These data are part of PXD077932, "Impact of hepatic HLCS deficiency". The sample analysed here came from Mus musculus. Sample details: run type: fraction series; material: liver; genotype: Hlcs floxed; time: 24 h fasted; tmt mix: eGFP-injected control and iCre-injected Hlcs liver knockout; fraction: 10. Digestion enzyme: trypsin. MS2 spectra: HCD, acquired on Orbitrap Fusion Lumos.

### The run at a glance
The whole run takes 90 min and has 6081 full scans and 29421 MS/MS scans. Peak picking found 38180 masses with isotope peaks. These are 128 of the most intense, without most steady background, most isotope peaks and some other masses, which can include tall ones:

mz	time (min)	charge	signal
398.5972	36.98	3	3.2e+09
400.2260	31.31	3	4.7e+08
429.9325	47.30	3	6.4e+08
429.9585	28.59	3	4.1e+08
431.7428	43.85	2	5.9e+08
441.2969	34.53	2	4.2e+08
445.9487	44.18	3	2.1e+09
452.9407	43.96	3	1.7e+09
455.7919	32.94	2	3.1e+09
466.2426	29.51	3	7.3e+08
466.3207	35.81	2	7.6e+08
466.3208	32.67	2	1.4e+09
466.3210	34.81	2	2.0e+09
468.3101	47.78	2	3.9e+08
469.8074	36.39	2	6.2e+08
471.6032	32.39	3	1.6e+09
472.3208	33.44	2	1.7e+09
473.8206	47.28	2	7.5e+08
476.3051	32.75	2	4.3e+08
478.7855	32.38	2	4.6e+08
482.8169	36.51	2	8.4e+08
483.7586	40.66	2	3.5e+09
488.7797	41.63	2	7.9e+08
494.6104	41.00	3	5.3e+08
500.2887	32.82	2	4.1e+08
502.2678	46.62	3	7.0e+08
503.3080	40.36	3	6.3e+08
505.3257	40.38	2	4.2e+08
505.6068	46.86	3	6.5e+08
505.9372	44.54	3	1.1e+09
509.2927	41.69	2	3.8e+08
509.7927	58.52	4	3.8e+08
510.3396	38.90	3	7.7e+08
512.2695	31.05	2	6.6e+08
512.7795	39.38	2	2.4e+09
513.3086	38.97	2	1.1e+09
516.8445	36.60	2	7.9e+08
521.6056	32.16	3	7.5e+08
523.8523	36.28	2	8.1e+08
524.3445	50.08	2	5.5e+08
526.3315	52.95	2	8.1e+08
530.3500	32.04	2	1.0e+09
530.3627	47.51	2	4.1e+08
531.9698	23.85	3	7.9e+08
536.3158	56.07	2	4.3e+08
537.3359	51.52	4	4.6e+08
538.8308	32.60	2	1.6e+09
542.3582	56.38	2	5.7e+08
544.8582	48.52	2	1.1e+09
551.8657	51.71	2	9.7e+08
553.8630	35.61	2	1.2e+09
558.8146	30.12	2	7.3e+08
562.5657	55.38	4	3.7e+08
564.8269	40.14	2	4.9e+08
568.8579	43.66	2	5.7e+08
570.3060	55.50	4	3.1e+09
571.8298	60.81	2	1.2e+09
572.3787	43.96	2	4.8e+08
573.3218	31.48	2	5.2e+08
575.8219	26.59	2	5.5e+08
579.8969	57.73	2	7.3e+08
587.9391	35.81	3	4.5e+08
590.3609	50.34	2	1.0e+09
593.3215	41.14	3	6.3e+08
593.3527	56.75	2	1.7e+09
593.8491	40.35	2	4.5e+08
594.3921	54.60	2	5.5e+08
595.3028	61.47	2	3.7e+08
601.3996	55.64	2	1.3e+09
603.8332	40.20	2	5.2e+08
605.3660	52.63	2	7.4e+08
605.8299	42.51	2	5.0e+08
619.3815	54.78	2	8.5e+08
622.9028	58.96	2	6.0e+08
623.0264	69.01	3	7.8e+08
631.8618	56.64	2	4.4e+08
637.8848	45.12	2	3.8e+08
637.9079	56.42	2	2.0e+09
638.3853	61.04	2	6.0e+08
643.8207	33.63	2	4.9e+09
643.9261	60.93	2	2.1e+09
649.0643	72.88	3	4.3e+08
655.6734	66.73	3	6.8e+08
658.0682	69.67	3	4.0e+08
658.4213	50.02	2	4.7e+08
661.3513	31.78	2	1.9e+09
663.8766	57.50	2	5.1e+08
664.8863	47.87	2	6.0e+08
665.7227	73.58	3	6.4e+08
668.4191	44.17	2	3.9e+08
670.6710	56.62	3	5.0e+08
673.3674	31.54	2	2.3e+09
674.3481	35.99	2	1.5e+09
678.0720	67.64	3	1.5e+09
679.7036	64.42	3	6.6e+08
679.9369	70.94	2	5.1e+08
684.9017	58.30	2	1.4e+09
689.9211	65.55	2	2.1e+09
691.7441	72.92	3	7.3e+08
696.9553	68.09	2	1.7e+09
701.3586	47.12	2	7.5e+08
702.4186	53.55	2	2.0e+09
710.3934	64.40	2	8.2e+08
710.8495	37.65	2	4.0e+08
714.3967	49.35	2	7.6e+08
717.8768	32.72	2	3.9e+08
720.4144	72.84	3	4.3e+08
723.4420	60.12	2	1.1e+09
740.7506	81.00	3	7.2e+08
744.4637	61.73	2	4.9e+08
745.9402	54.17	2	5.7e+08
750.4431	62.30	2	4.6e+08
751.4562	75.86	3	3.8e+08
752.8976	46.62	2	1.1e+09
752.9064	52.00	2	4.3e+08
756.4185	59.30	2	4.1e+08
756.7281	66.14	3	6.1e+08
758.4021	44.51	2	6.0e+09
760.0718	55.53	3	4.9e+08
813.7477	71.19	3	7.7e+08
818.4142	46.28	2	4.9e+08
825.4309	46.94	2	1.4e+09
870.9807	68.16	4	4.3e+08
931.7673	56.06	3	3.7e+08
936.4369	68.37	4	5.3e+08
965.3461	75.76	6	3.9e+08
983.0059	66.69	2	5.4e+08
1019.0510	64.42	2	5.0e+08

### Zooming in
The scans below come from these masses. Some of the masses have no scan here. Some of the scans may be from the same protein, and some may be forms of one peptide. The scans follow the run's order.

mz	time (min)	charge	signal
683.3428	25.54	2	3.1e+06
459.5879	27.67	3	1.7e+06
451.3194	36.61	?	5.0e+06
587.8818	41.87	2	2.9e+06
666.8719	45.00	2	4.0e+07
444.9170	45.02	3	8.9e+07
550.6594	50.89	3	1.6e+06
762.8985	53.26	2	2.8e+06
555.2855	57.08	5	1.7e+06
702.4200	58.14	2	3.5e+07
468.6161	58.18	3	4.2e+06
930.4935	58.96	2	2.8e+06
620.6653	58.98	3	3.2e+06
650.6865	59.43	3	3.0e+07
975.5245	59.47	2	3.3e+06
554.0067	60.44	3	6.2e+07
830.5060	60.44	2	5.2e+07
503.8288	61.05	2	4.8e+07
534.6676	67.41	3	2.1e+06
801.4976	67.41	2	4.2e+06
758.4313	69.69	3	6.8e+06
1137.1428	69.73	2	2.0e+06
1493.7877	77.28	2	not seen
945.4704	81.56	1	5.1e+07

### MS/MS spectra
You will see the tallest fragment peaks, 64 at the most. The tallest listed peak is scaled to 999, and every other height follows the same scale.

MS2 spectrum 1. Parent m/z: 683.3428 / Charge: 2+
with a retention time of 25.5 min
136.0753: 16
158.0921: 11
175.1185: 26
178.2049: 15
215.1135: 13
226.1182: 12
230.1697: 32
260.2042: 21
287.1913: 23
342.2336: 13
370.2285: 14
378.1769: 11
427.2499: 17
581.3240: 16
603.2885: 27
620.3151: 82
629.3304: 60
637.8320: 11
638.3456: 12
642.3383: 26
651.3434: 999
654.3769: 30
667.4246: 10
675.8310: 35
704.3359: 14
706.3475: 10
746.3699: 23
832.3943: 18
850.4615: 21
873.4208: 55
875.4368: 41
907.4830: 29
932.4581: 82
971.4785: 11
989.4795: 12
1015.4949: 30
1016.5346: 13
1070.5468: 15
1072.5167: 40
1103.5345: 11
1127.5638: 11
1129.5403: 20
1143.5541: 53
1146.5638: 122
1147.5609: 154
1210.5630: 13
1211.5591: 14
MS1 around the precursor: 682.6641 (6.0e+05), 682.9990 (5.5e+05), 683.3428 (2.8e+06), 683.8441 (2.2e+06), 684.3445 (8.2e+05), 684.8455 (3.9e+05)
Sequence: [+229.1629]-GM[+15.9949]GPGTPAGYGR, probability 99%
Annotated peaks: {"y1": 175.1185, "y6": 620.3151, "y9": 875.4368, "y10": 932.4581, "b1": 287.1913, "b6": 746.3699, "b9": 971.4785, "y1-NH3": 158.0921, "y2-NH3": 215.1135, "y3-NH3": 378.1769, "y6-NH3": 603.2885, "y7-NH3": 704.3359, "y11-CH4SO": 1015.4949, "b2-CH4SO": 370.2285, "b3-CH4SO": 427.2499, "b5-CH4SO": 581.3240, "b8-CH4SO": 850.4615, "b9-CH4SO": 907.4830, "b10-CH4SO": 1070.5468, "b11-CH4SO": 1127.5638, "p-CH4SO²⁺": 651.3434, "imm. Y": 136.0753, "tag ion": 230.1697}

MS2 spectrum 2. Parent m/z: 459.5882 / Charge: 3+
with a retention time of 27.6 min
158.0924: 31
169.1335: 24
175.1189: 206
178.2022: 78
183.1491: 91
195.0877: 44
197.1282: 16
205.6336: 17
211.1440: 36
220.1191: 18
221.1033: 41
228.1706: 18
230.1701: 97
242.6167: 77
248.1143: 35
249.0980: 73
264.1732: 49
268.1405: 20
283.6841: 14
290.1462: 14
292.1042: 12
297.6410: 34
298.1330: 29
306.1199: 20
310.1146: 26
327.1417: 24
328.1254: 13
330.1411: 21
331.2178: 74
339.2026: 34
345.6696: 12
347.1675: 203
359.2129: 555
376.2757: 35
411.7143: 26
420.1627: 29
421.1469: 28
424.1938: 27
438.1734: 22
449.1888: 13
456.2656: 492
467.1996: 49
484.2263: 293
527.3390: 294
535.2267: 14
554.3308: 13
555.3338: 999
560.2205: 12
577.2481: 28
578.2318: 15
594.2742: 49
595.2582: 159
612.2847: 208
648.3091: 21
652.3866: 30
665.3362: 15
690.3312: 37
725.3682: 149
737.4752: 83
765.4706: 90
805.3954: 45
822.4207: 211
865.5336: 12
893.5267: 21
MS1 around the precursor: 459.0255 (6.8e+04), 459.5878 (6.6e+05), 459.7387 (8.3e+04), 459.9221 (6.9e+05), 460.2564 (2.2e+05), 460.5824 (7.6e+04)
Sequence: [+229.1629]-EPVPLQHGDR, probability 99%
Annotated peaks: {"y1": 175.1189, "y2": 290.1462, "y3": 347.1675, "y4": 484.2263, "y4²⁺": 242.6167, "y5": 612.2847, "y6": 725.3682, "y7": 822.4207, "y7²⁺": 411.7143, "b1": 359.2129, "b2": 456.2656, "b3": 555.3338, "b4": 652.3866, "b5": 765.4706, "b6": 893.5267, "y1-NH3": 158.0924, "y3-NH3": 330.1411, "y4-NH3": 467.1996, "y5-H2O": 594.2742, "y5-NH3": 595.2582, "y5-H2O²⁺": 297.6410, "y5-NH3²⁺": 298.1330, "y7-NH3": 805.3954, "a1": 331.2178, "a3": 527.3390, "a5": 737.4752, "a6": 865.5336, "internal PV-CO": 169.1335, "internal PL-CO": 183.1491, "internal HG": 195.0877, "internal PV": 197.1282, "internal PL": 211.1440, "internal HGD": 310.1146, "internal PLQ": 339.2026, "internal QHGD": 438.1734, "internal PLQHGD": 648.3091, "tag ion": 230.1701}

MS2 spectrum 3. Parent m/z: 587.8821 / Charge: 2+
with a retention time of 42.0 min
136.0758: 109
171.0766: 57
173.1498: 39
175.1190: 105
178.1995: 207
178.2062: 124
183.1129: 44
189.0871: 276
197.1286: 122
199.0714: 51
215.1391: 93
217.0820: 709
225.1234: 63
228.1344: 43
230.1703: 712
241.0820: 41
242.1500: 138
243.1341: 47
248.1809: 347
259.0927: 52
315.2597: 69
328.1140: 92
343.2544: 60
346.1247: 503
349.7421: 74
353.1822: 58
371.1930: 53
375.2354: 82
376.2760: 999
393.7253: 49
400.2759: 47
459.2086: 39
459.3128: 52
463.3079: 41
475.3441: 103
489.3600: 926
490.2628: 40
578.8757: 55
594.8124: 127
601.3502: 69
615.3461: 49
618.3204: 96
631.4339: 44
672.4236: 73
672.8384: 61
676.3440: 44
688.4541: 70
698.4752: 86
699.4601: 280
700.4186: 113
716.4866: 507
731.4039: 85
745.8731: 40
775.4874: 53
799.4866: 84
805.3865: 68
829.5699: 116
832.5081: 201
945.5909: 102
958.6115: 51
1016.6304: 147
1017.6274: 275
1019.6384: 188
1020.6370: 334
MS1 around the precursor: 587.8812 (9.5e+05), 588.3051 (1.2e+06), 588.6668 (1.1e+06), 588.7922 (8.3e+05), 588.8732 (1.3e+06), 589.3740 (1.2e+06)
Sequence: [+229.1629]-LGSGGVVK[+229.1629], probability 99%
Annotated peaks: {"y1": 376.2760, "y2": 475.3441, "y4": 631.4339, "y5": 688.4541, "y6": 775.4874, "y7": 832.5081, "b1": 343.2544, "b2": 400.2759, "b5": 601.3502, "b6": 700.4186, "b7": 799.4866, "a1": 315.2597, "a3": 459.3128, "a6": 672.4236, "p-H2O²⁺": 578.8757, "tag ion": 230.1703}

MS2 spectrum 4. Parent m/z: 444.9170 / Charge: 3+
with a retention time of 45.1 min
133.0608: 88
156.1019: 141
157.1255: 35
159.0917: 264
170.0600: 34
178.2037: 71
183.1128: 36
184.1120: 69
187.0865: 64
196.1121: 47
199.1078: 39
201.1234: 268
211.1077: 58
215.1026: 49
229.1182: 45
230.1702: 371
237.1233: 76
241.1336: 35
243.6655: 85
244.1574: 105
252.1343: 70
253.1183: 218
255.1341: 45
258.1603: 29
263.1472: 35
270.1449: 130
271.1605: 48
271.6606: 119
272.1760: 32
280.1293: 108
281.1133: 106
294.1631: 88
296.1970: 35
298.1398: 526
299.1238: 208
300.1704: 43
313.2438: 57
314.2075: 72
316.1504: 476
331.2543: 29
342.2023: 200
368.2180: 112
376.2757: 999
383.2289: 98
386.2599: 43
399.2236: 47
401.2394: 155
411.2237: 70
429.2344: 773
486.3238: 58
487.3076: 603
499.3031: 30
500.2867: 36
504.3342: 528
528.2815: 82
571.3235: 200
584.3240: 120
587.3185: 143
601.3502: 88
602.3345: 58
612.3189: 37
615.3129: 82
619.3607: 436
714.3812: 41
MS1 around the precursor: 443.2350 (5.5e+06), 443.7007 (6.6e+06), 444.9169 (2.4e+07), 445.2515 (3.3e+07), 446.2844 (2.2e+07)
Sequence: ISLDYHDIK[+229.1629], probability 90%
Annotated peaks: {"y1": 376.2757, "b2": 201.1234, "b3": 314.2075, "b4": 429.2344, "b2-H2O": 183.1128, "b3-H2O": 296.1970, "b4-H2O": 411.2237, "a4": 401.2394, "internal SLD-H2O": 298.1398, "internal SLD": 316.1504, "tag ion": 230.1702}

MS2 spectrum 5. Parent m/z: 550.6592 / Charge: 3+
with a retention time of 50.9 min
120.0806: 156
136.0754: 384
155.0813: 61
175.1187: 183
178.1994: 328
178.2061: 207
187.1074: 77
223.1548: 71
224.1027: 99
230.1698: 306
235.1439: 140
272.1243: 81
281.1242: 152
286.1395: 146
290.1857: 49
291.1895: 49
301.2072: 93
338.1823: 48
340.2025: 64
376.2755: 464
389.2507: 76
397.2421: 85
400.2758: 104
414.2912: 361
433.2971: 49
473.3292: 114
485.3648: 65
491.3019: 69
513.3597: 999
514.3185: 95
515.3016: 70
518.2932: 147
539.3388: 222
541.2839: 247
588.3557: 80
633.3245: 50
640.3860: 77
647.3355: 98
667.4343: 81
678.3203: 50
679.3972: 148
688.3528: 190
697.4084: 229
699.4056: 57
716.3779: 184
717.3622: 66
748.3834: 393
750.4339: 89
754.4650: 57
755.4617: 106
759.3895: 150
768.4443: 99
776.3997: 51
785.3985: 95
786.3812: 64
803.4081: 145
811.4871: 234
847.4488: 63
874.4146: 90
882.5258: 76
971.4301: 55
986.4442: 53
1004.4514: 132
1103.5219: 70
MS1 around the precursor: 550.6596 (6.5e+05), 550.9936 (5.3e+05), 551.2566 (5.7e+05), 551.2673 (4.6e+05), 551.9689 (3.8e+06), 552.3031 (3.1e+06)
Sequence: [+229.1629]-ALVPGSGAAGTYK[+229.1629], probability 99%
Annotated peaks: {"y1": 376.2755, "y2": 539.3388, "y3": 640.3860, "y4": 697.4084, "y5": 768.4443, "b1": 301.2072, "b2": 414.2912, "b3": 513.3597, "b5": 667.4343, "b6": 754.4650, "b7": 811.4871, "b8": 882.5258, "y4-H2O": 679.3972, "y4-H2O²⁺": 340.2025, "y5-H2O": 750.4339, "a3": 485.3648, "internal PG": 155.0813, "imm. Y": 136.0754, "tag ion": 230.1698}

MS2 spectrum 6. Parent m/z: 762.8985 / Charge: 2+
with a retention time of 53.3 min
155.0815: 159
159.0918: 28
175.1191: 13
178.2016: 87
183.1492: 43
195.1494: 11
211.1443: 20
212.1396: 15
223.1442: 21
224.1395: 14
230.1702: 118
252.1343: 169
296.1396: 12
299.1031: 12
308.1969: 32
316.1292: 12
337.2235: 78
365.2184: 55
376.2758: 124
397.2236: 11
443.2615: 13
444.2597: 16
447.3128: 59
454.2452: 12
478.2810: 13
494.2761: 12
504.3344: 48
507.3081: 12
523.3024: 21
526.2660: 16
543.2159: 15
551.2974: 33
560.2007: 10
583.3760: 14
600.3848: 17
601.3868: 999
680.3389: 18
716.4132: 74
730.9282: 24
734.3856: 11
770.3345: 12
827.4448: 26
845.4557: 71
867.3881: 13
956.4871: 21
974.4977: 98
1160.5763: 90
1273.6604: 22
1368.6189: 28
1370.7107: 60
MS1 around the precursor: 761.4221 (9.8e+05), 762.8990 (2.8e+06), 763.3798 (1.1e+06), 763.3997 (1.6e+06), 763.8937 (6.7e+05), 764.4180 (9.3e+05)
Sequence: GPPLWEEDPGAK[+229.1629], probability 99%
Annotated peaks: {"y1": 376.2758, "y2": 447.3128, "y3": 504.3344, "y4": 601.3868, "y5": 716.4132, "y6": 845.4557, "y7": 974.4977, "y8": 1160.5763, "y9": 1273.6604, "y10": 1370.7107, "y11²⁺": 734.3856, "b2": 155.0815, "b3": 252.1343, "b4": 365.2184, "b5": 551.2974, "b6": 680.3389, "y4-H2O": 583.3760, "y6-H2O": 827.4448, "y7-H2O": 956.4871, "a3": 224.1395, "a4": 337.2235, "a5": 523.3024, "internal PL-CO": 183.1492, "internal PL": 211.1443, "internal PPL": 308.1969, "internal WE": 316.1292, "internal PLW": 397.2236, "internal PPLW": 494.2761, "internal PLWE": 526.2660, "internal WEED": 560.2007, "internal PLWEED": 770.3345, "imm. W": 159.0918, "tag ion": 230.1702}

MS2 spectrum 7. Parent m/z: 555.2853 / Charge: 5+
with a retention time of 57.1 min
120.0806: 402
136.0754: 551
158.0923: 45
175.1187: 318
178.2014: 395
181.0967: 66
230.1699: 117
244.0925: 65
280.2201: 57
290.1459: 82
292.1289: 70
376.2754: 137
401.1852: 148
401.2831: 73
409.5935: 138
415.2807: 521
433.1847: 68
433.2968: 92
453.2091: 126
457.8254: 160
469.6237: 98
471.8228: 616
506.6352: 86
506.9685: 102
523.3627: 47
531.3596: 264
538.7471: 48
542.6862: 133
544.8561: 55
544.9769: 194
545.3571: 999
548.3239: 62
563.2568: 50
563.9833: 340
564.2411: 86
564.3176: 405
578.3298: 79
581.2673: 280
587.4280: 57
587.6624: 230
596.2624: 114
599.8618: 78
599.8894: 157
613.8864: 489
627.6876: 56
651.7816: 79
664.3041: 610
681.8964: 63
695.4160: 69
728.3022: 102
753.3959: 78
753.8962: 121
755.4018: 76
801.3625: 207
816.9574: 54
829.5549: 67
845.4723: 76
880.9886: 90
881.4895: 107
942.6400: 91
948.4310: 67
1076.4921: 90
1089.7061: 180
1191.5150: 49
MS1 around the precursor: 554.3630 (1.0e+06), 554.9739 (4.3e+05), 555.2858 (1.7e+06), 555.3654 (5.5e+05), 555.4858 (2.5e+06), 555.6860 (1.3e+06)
Sequence: [+229.1629]-K[+229.1629]IELFHYQDGAFHM[+15.9949]QYDR, probability 99%
Annotated peaks: {"y1": 175.1187, "y2": 290.1459, "y3": 453.2091, "y4": 581.2673, "y5": 728.3022, "y6²⁺": 433.1847, "b1": 587.4280, "b3": 829.5549, "b3²⁺": 415.2807, "b4": 942.6400, "b4²⁺": 471.8228, "b5": 1089.7061, "b5²⁺": 545.3571, "b6²⁺": 613.8864, "b6³⁺": 409.5935, "b7²⁺": 695.4160, "b8³⁺": 506.6352, "b9²⁺": 816.9574, "b9³⁺": 544.9769, "b10²⁺": 845.4723, "b10³⁺": 563.9833, "b11²⁺": 880.9886, "b11³⁺": 587.6624, "y1-NH3": 158.0923, "y4-H2O": 563.2568, "y4-NH3": 564.2411, "y5-CH4SO": 664.3041, "y6-CH4SO": 801.3625, "y6-CH4SO²⁺": 401.1852, "y7-CH4SO": 948.4310, "y9-CH4SO": 1076.4921, "y10-CH4SO": 1191.5150, "internal QD": 244.0925, "internal YQ": 292.1289, "imm. F": 120.0806, "imm. Y": 136.0754, "tag ion": 230.1699, "b8³⁺ isotope": 506.9685, "b10³⁺ isotope": 564.3176, "b11²⁺ isotope": 881.4895}

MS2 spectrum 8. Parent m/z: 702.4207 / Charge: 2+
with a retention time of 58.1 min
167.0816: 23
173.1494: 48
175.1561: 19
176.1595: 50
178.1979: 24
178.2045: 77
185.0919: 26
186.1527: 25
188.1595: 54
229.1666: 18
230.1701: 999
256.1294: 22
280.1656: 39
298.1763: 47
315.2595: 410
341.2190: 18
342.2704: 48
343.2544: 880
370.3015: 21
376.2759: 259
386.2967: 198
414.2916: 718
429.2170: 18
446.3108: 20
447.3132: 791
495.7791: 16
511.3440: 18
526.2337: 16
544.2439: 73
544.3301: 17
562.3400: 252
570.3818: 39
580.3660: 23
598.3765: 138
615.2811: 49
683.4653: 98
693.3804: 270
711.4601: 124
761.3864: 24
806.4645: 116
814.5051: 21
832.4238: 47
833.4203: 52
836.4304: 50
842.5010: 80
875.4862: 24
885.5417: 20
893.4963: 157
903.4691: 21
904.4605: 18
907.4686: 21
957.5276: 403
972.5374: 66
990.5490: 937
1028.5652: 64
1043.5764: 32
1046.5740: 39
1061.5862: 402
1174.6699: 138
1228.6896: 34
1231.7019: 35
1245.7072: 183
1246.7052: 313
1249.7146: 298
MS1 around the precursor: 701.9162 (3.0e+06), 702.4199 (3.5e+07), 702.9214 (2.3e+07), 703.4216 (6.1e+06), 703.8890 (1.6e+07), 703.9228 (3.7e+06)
Sequence: [+229.1629]-LAPSLMDAK[+229.1629], probability 99%
Annotated peaks: {"y1": 376.2759, "y2": 447.3132, "y3": 562.3400, "y4": 693.3804, "y5": 806.4645, "y6": 893.4963, "y7": 990.5490, "y7²⁺": 495.7791, "y8": 1061.5862, "b1": 343.2544, "b2": 414.2916, "b3": 511.3440, "b4": 598.3765, "b5": 711.4601, "b6": 842.5010, "b7": 957.5276, "b8": 1028.5652, "y3-H2O": 544.3301, "y6-H2O": 875.4862, "y7-H2O": 972.5374, "y8-H2O": 1043.5764, "b4-H2O": 580.3660, "a1": 315.2595, "a2": 386.2967, "a4": 570.3818, "a5": 683.4653, "a6": 814.5051, "internal PS-H2O": 167.0816, "internal PS": 185.0919, "internal APS": 256.1294, "internal PSL-H2O": 280.1656, "internal PSL": 298.1763, "internal PSLM": 429.2170, "internal PSLMD": 544.2439, "internal PSLMDA": 615.2811, "tag ion": 230.1701}

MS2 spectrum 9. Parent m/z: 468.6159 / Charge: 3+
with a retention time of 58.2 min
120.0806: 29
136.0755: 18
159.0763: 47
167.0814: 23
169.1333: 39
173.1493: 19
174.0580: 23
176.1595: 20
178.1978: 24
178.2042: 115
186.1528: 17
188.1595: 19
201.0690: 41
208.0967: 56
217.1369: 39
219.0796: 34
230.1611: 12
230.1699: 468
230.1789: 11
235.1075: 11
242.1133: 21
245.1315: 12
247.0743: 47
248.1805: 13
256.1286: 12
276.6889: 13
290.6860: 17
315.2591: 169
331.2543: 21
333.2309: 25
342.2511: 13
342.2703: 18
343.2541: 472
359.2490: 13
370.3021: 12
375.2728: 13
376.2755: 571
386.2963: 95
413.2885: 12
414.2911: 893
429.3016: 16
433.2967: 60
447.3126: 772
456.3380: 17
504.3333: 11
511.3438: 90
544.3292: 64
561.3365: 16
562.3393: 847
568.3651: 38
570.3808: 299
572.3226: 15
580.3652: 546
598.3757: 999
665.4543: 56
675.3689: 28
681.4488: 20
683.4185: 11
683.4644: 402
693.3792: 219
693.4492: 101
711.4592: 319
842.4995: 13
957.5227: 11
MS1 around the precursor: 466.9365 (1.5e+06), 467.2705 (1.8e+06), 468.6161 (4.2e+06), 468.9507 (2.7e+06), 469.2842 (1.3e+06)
The same neutral mass as scan 8, at another charge and at about the same time. Recurring here: that scan's b4, b5, b6, b7, y1, y2, y3 and y4.
Sequence: [+229.1629]-LAPSLMDAK[+229.1629], probability 99%
Annotated peaks: {"y1": 376.2755, "y2": 447.3126, "y3": 562.3393, "y4": 693.3792, "b1": 343.2541, "b2": 414.2911, "b3": 511.3438, "b4": 598.3757, "b5": 711.4592, "b6": 842.4995, "b7": 957.5227, "y1-NH3": 359.2490, "y2-H2O": 429.3016, "y3-H2O": 544.3292, "y4-H2O": 675.3689, "b4-H2O": 580.3652, "b5-H2O": 693.4492, "a1": 315.2591, "a2": 386.2963, "a4": 570.3808, "a5": 683.4644, "internal LM-CO": 217.1369, "internal MD-CO": 219.0796, "internal LM": 245.1315, "internal MD": 247.0743, "internal APS": 256.1286, "tag ion": 230.1699}

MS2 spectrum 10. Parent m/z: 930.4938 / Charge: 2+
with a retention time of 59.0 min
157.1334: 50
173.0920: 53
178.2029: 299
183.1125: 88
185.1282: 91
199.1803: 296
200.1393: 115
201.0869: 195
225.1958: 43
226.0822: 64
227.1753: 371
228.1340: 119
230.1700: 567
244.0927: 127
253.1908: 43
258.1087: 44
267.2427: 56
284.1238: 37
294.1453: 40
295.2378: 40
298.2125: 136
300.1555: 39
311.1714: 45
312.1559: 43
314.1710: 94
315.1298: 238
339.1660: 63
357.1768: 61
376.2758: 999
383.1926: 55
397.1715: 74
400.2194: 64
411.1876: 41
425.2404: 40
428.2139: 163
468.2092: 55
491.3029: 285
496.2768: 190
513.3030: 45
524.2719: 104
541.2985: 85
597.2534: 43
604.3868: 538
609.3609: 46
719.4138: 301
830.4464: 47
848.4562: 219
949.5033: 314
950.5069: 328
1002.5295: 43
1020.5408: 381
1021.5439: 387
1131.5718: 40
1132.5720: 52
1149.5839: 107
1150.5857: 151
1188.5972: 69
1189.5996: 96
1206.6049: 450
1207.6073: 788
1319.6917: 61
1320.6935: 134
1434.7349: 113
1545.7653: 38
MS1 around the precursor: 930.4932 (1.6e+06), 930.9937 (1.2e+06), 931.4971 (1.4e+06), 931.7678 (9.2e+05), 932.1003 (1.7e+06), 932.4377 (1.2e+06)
Sequence: ILAENLGEATEDLDK[+229.1629], probability 99%
Annotated peaks: {"y1": 376.2758, "y2": 491.3029, "y3": 604.3868, "y4": 719.4138, "y5": 848.4562, "y6": 949.5033, "y7": 1020.5408, "y8": 1149.5839, "y9": 1206.6049, "y10": 1319.6917, "b2": 227.1753, "b3": 298.2125, "b5": 541.2985, "y5-H2O": 830.4464, "y7-H2O": 1002.5295, "y8-H2O": 1131.5718, "y9-H2O": 1188.5972, "b5-NH3": 524.2719, "a2": 199.1803, "a5": 513.3030, "internal LA-CO": 157.1334, "internal AT": 173.0920, "internal LA": 185.1282, "internal NL-CO": 200.1393, "internal AE": 201.0869, "internal EN-H2O": 226.0822, "internal NL": 228.1340, "internal EN": 244.0927, "internal GEA": 258.1087, "internal LGE": 300.1555, "internal LAE": 314.1710, "internal AEN": 315.1298, "internal ENL-H2O": 339.1660, "internal ENL": 357.1768, "internal LAEN": 428.2139, "tag ion": 230.1700, "y6 isotope": 950.5069, "y7 isotope": 1021.5439, "y8-H2O isotope": 1132.5720, "y8 isotope": 1150.5857, "y9-H2O isotope": 1189.5996}

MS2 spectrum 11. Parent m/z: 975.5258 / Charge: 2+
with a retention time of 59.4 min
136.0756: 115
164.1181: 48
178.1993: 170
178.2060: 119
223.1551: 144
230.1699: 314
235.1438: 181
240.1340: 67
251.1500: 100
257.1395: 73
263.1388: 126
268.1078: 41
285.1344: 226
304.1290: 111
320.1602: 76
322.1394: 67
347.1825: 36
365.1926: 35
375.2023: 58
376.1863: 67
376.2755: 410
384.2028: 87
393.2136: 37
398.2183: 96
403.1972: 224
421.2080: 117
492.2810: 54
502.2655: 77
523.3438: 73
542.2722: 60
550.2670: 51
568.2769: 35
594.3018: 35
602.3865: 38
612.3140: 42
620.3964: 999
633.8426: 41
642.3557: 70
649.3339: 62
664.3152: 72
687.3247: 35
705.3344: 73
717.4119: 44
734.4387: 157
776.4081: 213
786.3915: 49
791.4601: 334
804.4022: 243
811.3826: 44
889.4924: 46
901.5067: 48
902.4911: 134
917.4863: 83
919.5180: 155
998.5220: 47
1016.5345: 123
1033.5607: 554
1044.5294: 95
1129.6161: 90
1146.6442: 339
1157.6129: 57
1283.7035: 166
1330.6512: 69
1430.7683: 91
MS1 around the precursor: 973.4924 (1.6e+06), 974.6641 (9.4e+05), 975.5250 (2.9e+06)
Sequence: VYGTVFHINQGNPFK[+229.1629], probability 99%
Annotated peaks: {"y1": 376.2755, "y2": 523.3438, "y3": 620.3964, "y4": 734.4387, "y5": 791.4601, "y6": 919.5180, "y7": 1033.5607, "y8": 1146.6442, "y9": 1283.7035, "y9²⁺": 642.3557, "y10": 1430.7683, "b2": 263.1388, "b3": 320.1602, "b4": 421.2080, "b7": 804.4022, "b8": 917.4863, "b12": 1330.6512, "y3-H2O": 602.3865, "y4-NH3": 717.4119, "y6-NH3": 902.4911, "y7-NH3": 1016.5345, "y8-NH3": 1129.6161, "y9-NH3²⁺": 633.8426, "b4-H2O": 403.1972, "b5-H2O": 502.2655, "b6-H2O": 649.3339, "b7-H2O": 786.3915, "a2": 235.1438, "a4": 393.2136, "a7": 776.4081, "a8": 889.4924, "internal HI-CO": 223.1551, "internal HI": 251.1500, "internal FH-CO": 257.1395, "internal FH": 285.1344, "internal YGT-H2O": 304.1290, "internal YGT": 322.1394, "internal HIN": 365.1926, "internal VFH": 384.2028, "internal FHI": 398.2183, "imm. Y": 136.0756, "tag ion": 230.1699}

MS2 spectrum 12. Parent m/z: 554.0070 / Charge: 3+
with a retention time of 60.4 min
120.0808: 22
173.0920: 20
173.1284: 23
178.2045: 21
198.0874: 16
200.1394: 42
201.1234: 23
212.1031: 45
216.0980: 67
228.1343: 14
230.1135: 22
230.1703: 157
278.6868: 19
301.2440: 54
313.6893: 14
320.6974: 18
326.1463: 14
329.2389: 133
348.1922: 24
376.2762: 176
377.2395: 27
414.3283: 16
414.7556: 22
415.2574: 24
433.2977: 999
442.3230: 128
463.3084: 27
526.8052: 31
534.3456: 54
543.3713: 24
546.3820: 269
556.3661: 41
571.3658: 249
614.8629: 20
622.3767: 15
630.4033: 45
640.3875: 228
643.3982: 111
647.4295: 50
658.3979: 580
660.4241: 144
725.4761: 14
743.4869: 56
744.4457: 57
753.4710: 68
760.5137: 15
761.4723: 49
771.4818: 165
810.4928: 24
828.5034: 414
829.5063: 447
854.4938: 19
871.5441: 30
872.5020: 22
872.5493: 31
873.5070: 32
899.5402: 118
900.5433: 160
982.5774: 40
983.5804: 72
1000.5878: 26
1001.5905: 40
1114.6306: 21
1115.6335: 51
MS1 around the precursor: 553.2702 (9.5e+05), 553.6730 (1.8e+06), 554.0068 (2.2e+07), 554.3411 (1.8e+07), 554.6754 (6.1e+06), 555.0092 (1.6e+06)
Sequence: [+229.1629]-VIESLGATNLGK[+229.1629], probability 99%
Annotated peaks: {"y1": 376.2762, "y2": 433.2977, "y3": 546.3820, "y4": 660.4241, "y5": 761.4723, "b1": 329.2389, "b2": 442.3230, "b3": 571.3658, "b4": 658.3979, "b5": 771.4818, "b6": 828.5034, "b7": 899.5402, "b8": 1000.5878, "b9": 1114.6306, "y4-NH3": 643.3982, "y5-NH3": 744.4457, "y7-NH3": 872.5020, "b4-H2O": 640.3875, "b5-H2O": 753.4710, "b6-H2O": 810.4928, "b8-H2O": 982.5774, "a1": 301.2440, "a2": 414.3283, "a3": 543.3713, "a4": 630.4033, "a5": 743.4869, "a7": 871.5441, "internal AT": 173.0920, "internal SL-CO": 173.1284, "internal TN-H2O": 198.0874, "internal NL-CO": 200.1394, "internal SL": 201.1234, "internal GAT-H2O": 212.1031, "internal TN": 216.0980, "internal NL": 228.1343, "internal GAT": 230.1135, "tag ion": 230.1703, "a7 isotope": 872.5493}

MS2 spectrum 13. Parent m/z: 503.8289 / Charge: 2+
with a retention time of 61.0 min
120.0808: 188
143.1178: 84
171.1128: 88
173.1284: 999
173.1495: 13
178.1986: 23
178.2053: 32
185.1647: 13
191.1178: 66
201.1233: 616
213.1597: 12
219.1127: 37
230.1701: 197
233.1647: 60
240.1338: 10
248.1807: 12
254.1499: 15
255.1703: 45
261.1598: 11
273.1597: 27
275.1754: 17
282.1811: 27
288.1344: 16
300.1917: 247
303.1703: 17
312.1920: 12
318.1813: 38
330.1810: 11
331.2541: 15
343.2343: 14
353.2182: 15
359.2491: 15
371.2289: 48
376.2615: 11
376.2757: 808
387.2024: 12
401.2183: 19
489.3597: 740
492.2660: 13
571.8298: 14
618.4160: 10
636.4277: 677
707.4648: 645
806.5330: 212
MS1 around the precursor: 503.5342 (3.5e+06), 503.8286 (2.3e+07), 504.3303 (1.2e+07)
Sequence: SIVAFLK[+229.1629], probability 98%
Annotated peaks: {"y1": 376.2757, "y2": 489.3597, "y3": 636.4277, "y4": 707.4648, "y5": 806.5330, "b2": 201.1233, "b3": 300.1917, "b4": 371.2289, "y1-NH3": 359.2491, "y3-H2O": 618.4160, "b3-H2O": 282.1811, "b4-H2O": 353.2182, "a2": 173.1284, "a4": 343.2343, "internal VA-CO": 143.1178, "internal VA": 171.1128, "internal IV-CO": 185.1647, "internal AF-CO": 191.1178, "internal IV": 213.1597, "internal AF": 219.1127, "internal FL-CO": 233.1647, "internal FL": 261.1598, "internal VAF": 318.1813, "imm. F": 120.0808, "tag ion": 230.1701}

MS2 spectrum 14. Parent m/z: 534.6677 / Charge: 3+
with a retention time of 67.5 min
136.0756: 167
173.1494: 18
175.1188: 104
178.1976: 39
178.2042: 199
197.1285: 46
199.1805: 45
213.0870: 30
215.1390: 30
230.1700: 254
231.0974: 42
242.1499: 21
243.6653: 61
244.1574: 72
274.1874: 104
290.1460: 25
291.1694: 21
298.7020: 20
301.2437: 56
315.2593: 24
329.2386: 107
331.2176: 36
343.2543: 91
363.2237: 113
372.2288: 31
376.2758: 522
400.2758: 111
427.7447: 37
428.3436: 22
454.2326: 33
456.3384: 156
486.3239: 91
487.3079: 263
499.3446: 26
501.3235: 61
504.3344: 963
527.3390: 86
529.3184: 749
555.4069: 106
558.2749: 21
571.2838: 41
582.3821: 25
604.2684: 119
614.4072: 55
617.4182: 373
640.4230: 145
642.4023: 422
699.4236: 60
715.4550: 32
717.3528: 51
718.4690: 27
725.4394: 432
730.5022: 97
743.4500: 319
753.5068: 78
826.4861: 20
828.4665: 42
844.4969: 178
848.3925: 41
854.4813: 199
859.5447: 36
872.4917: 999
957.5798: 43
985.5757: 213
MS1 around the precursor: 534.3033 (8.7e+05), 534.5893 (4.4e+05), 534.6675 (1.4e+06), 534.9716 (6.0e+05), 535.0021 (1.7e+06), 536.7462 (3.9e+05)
Sequence: [+229.1629]-VAEITELIQK[+229.1629], probability 99%
Annotated peaks: {"y1": 376.2758, "y2": 504.3344, "y3": 617.4182, "y4": 730.5022, "y5": 859.5447, "b1": 329.2386, "b2": 400.2758, "b3": 529.3184, "b4": 642.4023, "b5": 743.4500, "b6": 872.4917, "b7": 985.5757, "y2-H2O": 486.3239, "y2-NH3": 487.3079, "y2-NH3²⁺": 244.1574, "b5-H2O": 725.4394, "b6-H2O": 854.4813, "a1": 301.2437, "a3": 501.3235, "a4": 614.4072, "a5": 715.4550, "a6": 844.4969, "a7": 957.5798, "internal IT-H2O": 197.1285, "internal TE-H2O": 213.0870, "internal IT": 215.1390, "internal TE": 231.0974, "internal IQ": 242.1499, "tag ion": 230.1700}

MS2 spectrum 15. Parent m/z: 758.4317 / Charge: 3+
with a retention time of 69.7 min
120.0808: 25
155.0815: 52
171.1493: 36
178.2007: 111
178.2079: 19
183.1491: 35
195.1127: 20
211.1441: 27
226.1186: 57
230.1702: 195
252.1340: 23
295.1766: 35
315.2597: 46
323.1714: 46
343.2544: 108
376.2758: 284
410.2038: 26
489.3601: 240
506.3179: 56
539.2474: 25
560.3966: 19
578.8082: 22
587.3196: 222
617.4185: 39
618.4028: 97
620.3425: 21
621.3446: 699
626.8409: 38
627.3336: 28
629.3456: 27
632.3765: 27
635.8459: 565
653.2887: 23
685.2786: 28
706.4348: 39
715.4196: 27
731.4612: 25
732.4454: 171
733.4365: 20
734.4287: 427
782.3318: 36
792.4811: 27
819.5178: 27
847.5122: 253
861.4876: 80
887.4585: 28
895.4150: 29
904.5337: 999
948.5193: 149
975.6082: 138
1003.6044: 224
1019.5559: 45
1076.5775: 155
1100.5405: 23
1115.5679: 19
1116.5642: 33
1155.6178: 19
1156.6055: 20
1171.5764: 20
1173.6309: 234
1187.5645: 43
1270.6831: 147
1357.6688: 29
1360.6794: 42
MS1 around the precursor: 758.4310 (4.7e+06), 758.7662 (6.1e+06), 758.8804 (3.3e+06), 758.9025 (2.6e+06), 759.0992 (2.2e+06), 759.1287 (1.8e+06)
Sequence: [+229.1629]-LYDILGVPPGASENELK[+229.1629], probability 99%
Annotated peaks: {"y1": 376.2758, "y2": 489.3601, "y3": 618.4028, "y4": 732.4454, "y5": 861.4876, "y6": 948.5193, "y7": 1019.5559, "y8": 1076.5775, "y9": 1173.6309, "y9²⁺": 587.3196, "y10": 1270.6831, "y10²⁺": 635.8459, "b1": 343.2544, "b2": 506.3179, "b3": 621.3446, "b4": 734.4287, "b5": 847.5122, "b6": 904.5337, "b7": 1003.6044, "y4-NH3": 715.4196, "y9-H2O": 1155.6178, "y9-NH3": 1156.6055, "y9-NH3²⁺": 578.8082, "y10-H2O²⁺": 626.8409, "y10-NH3²⁺": 627.3336, "a1": 315.2597, "a4": 706.4348, "a5": 819.5178, "a7": 975.6082, "internal PG": 155.0815, "internal PP": 195.1127, "internal PGA": 226.1186, "internal PPG": 252.1340, "internal PPGA": 323.1714, "internal PPGAS": 410.2038, "internal PPGASE": 539.2474, "tag ion": 230.1702}

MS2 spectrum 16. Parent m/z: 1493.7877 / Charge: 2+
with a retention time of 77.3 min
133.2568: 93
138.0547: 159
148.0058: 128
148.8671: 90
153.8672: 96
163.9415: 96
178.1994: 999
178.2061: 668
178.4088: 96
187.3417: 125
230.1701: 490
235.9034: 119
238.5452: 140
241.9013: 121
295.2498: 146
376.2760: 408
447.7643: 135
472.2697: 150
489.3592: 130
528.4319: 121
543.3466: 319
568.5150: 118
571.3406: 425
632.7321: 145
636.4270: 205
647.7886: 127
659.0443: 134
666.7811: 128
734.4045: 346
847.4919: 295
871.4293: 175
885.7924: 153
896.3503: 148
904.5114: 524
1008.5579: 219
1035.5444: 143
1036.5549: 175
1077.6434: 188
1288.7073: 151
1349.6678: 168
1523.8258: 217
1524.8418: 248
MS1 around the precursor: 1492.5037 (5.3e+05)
Sequence: [+229.1629]-GQGVYLGMPGC[+57.0215]LPAYDALAGEFIK[+229.1629] via the M+1 peak, probability 99%
Annotated peaks: {"y1": 376.2760, "y2": 489.3592, "y3": 636.4270, "y8": 1077.6434, "y12": 1523.8258, "b3": 472.2697, "b4": 571.3406, "b5": 734.4045, "b6": 847.4919, "b7": 904.5114, "b8": 1035.5444, "b11": 1349.6678, "a4": 543.3466, "tag ion": 230.1701, "b8 isotope": 1036.5549, "y12 isotope": 1524.8418}

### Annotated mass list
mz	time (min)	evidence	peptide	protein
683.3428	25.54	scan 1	[+229.1629]-GM[+15.9949]GPGTPAGYGR	Sfpq
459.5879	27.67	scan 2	[+229.1629]-EPVPLQHGDR	Vcpip1
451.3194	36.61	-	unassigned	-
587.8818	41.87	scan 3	[+229.1629]-LGSGGVVK[+229.1629]	Vcpip1
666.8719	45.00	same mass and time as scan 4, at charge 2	ISLDYHDIK[+229.1629]	Vps13c
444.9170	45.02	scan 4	ISLDYHDIK[+229.1629]	Vps13c
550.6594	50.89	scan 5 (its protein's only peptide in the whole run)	[+229.1629]-ALVPGSGAAGTYK[+229.1629]	Xrcc4 (rests on one peptide)
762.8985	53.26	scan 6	GPPLWEEDPGAK[+229.1629]	Pdia5
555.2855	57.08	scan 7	[+229.1629]-K[+229.1629]IELFHYQDGAFHM[+15.9949]QYDR	Pdia5
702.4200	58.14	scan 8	[+229.1629]-LAPSLMDAK[+229.1629]	Keg1
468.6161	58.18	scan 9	[+229.1629]-LAPSLMDAK[+229.1629]	Keg1
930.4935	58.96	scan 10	ILAENLGEATEDLDK[+229.1629]	Vps13c
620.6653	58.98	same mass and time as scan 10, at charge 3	ILAENLGEATEDLDK[+229.1629]	Vps13c
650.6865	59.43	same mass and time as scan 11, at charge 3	VYGTVFHINQGNPFK[+229.1629]	Keg1
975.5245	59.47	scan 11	VYGTVFHINQGNPFK[+229.1629]	Keg1
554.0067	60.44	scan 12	[+229.1629]-VIESLGATNLGK[+229.1629]	Keg1
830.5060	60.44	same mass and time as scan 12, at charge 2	[+229.1629]-VIESLGATNLGK[+229.1629]	Keg1
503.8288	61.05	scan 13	SIVAFLK[+229.1629]	Pdia5
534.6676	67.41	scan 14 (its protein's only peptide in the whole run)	[+229.1629]-VAEITELIQK[+229.1629]	Exosc9 (rests on one peptide)
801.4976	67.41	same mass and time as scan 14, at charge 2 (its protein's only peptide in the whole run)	[+229.1629]-VAEITELIQK[+229.1629]	Exosc9 (rests on one peptide)
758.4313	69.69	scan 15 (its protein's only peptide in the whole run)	[+229.1629]-LYDILGVPPGASENELK[+229.1629]	Dnaja2 (rests on one peptide)
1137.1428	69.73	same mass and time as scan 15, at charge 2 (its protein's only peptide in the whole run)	[+229.1629]-LYDILGVPPGASENELK[+229.1629]	Dnaja2 (rests on one peptide)
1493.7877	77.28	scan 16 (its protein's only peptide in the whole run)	[+229.1629]-GQGVYLGMPGC[+57.0215]LPAYDALAGEFIK[+229.1629] via the M+1 peak	Erp29 (rests on one peptide)
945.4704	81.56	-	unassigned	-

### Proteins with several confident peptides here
- Scans 2 and 3: 2 peptides of Deubiquitinating protein VCPIP1 (Vcpip1, Q8CDG3). These scans cover residues 835-844 and 1005-1012 of its 1220 residues.
- Scans 4 and 10: 2 peptides of Intermembrane lipid transfer protein VPS13C (Vps13c, Q8BX70). These scans cover residues 961-969 and 1364-1378 of its 3748 residues.
- Scans 6, 7 and 13: 3 peptides of Protein disulfide-isomerase A5 (Pdia5, Q921X9). These scans cover residues 105-122, 128-134 and 138-149 of its 517 residues.
- Scans 8, 9, 11 and 12: 3 peptides of Glycine N-acyltransferase-like protein Keg1 (Keg1, Q9DCY0). These scans cover residues 27-41, 113-124 and 142-150 of its 295 residues.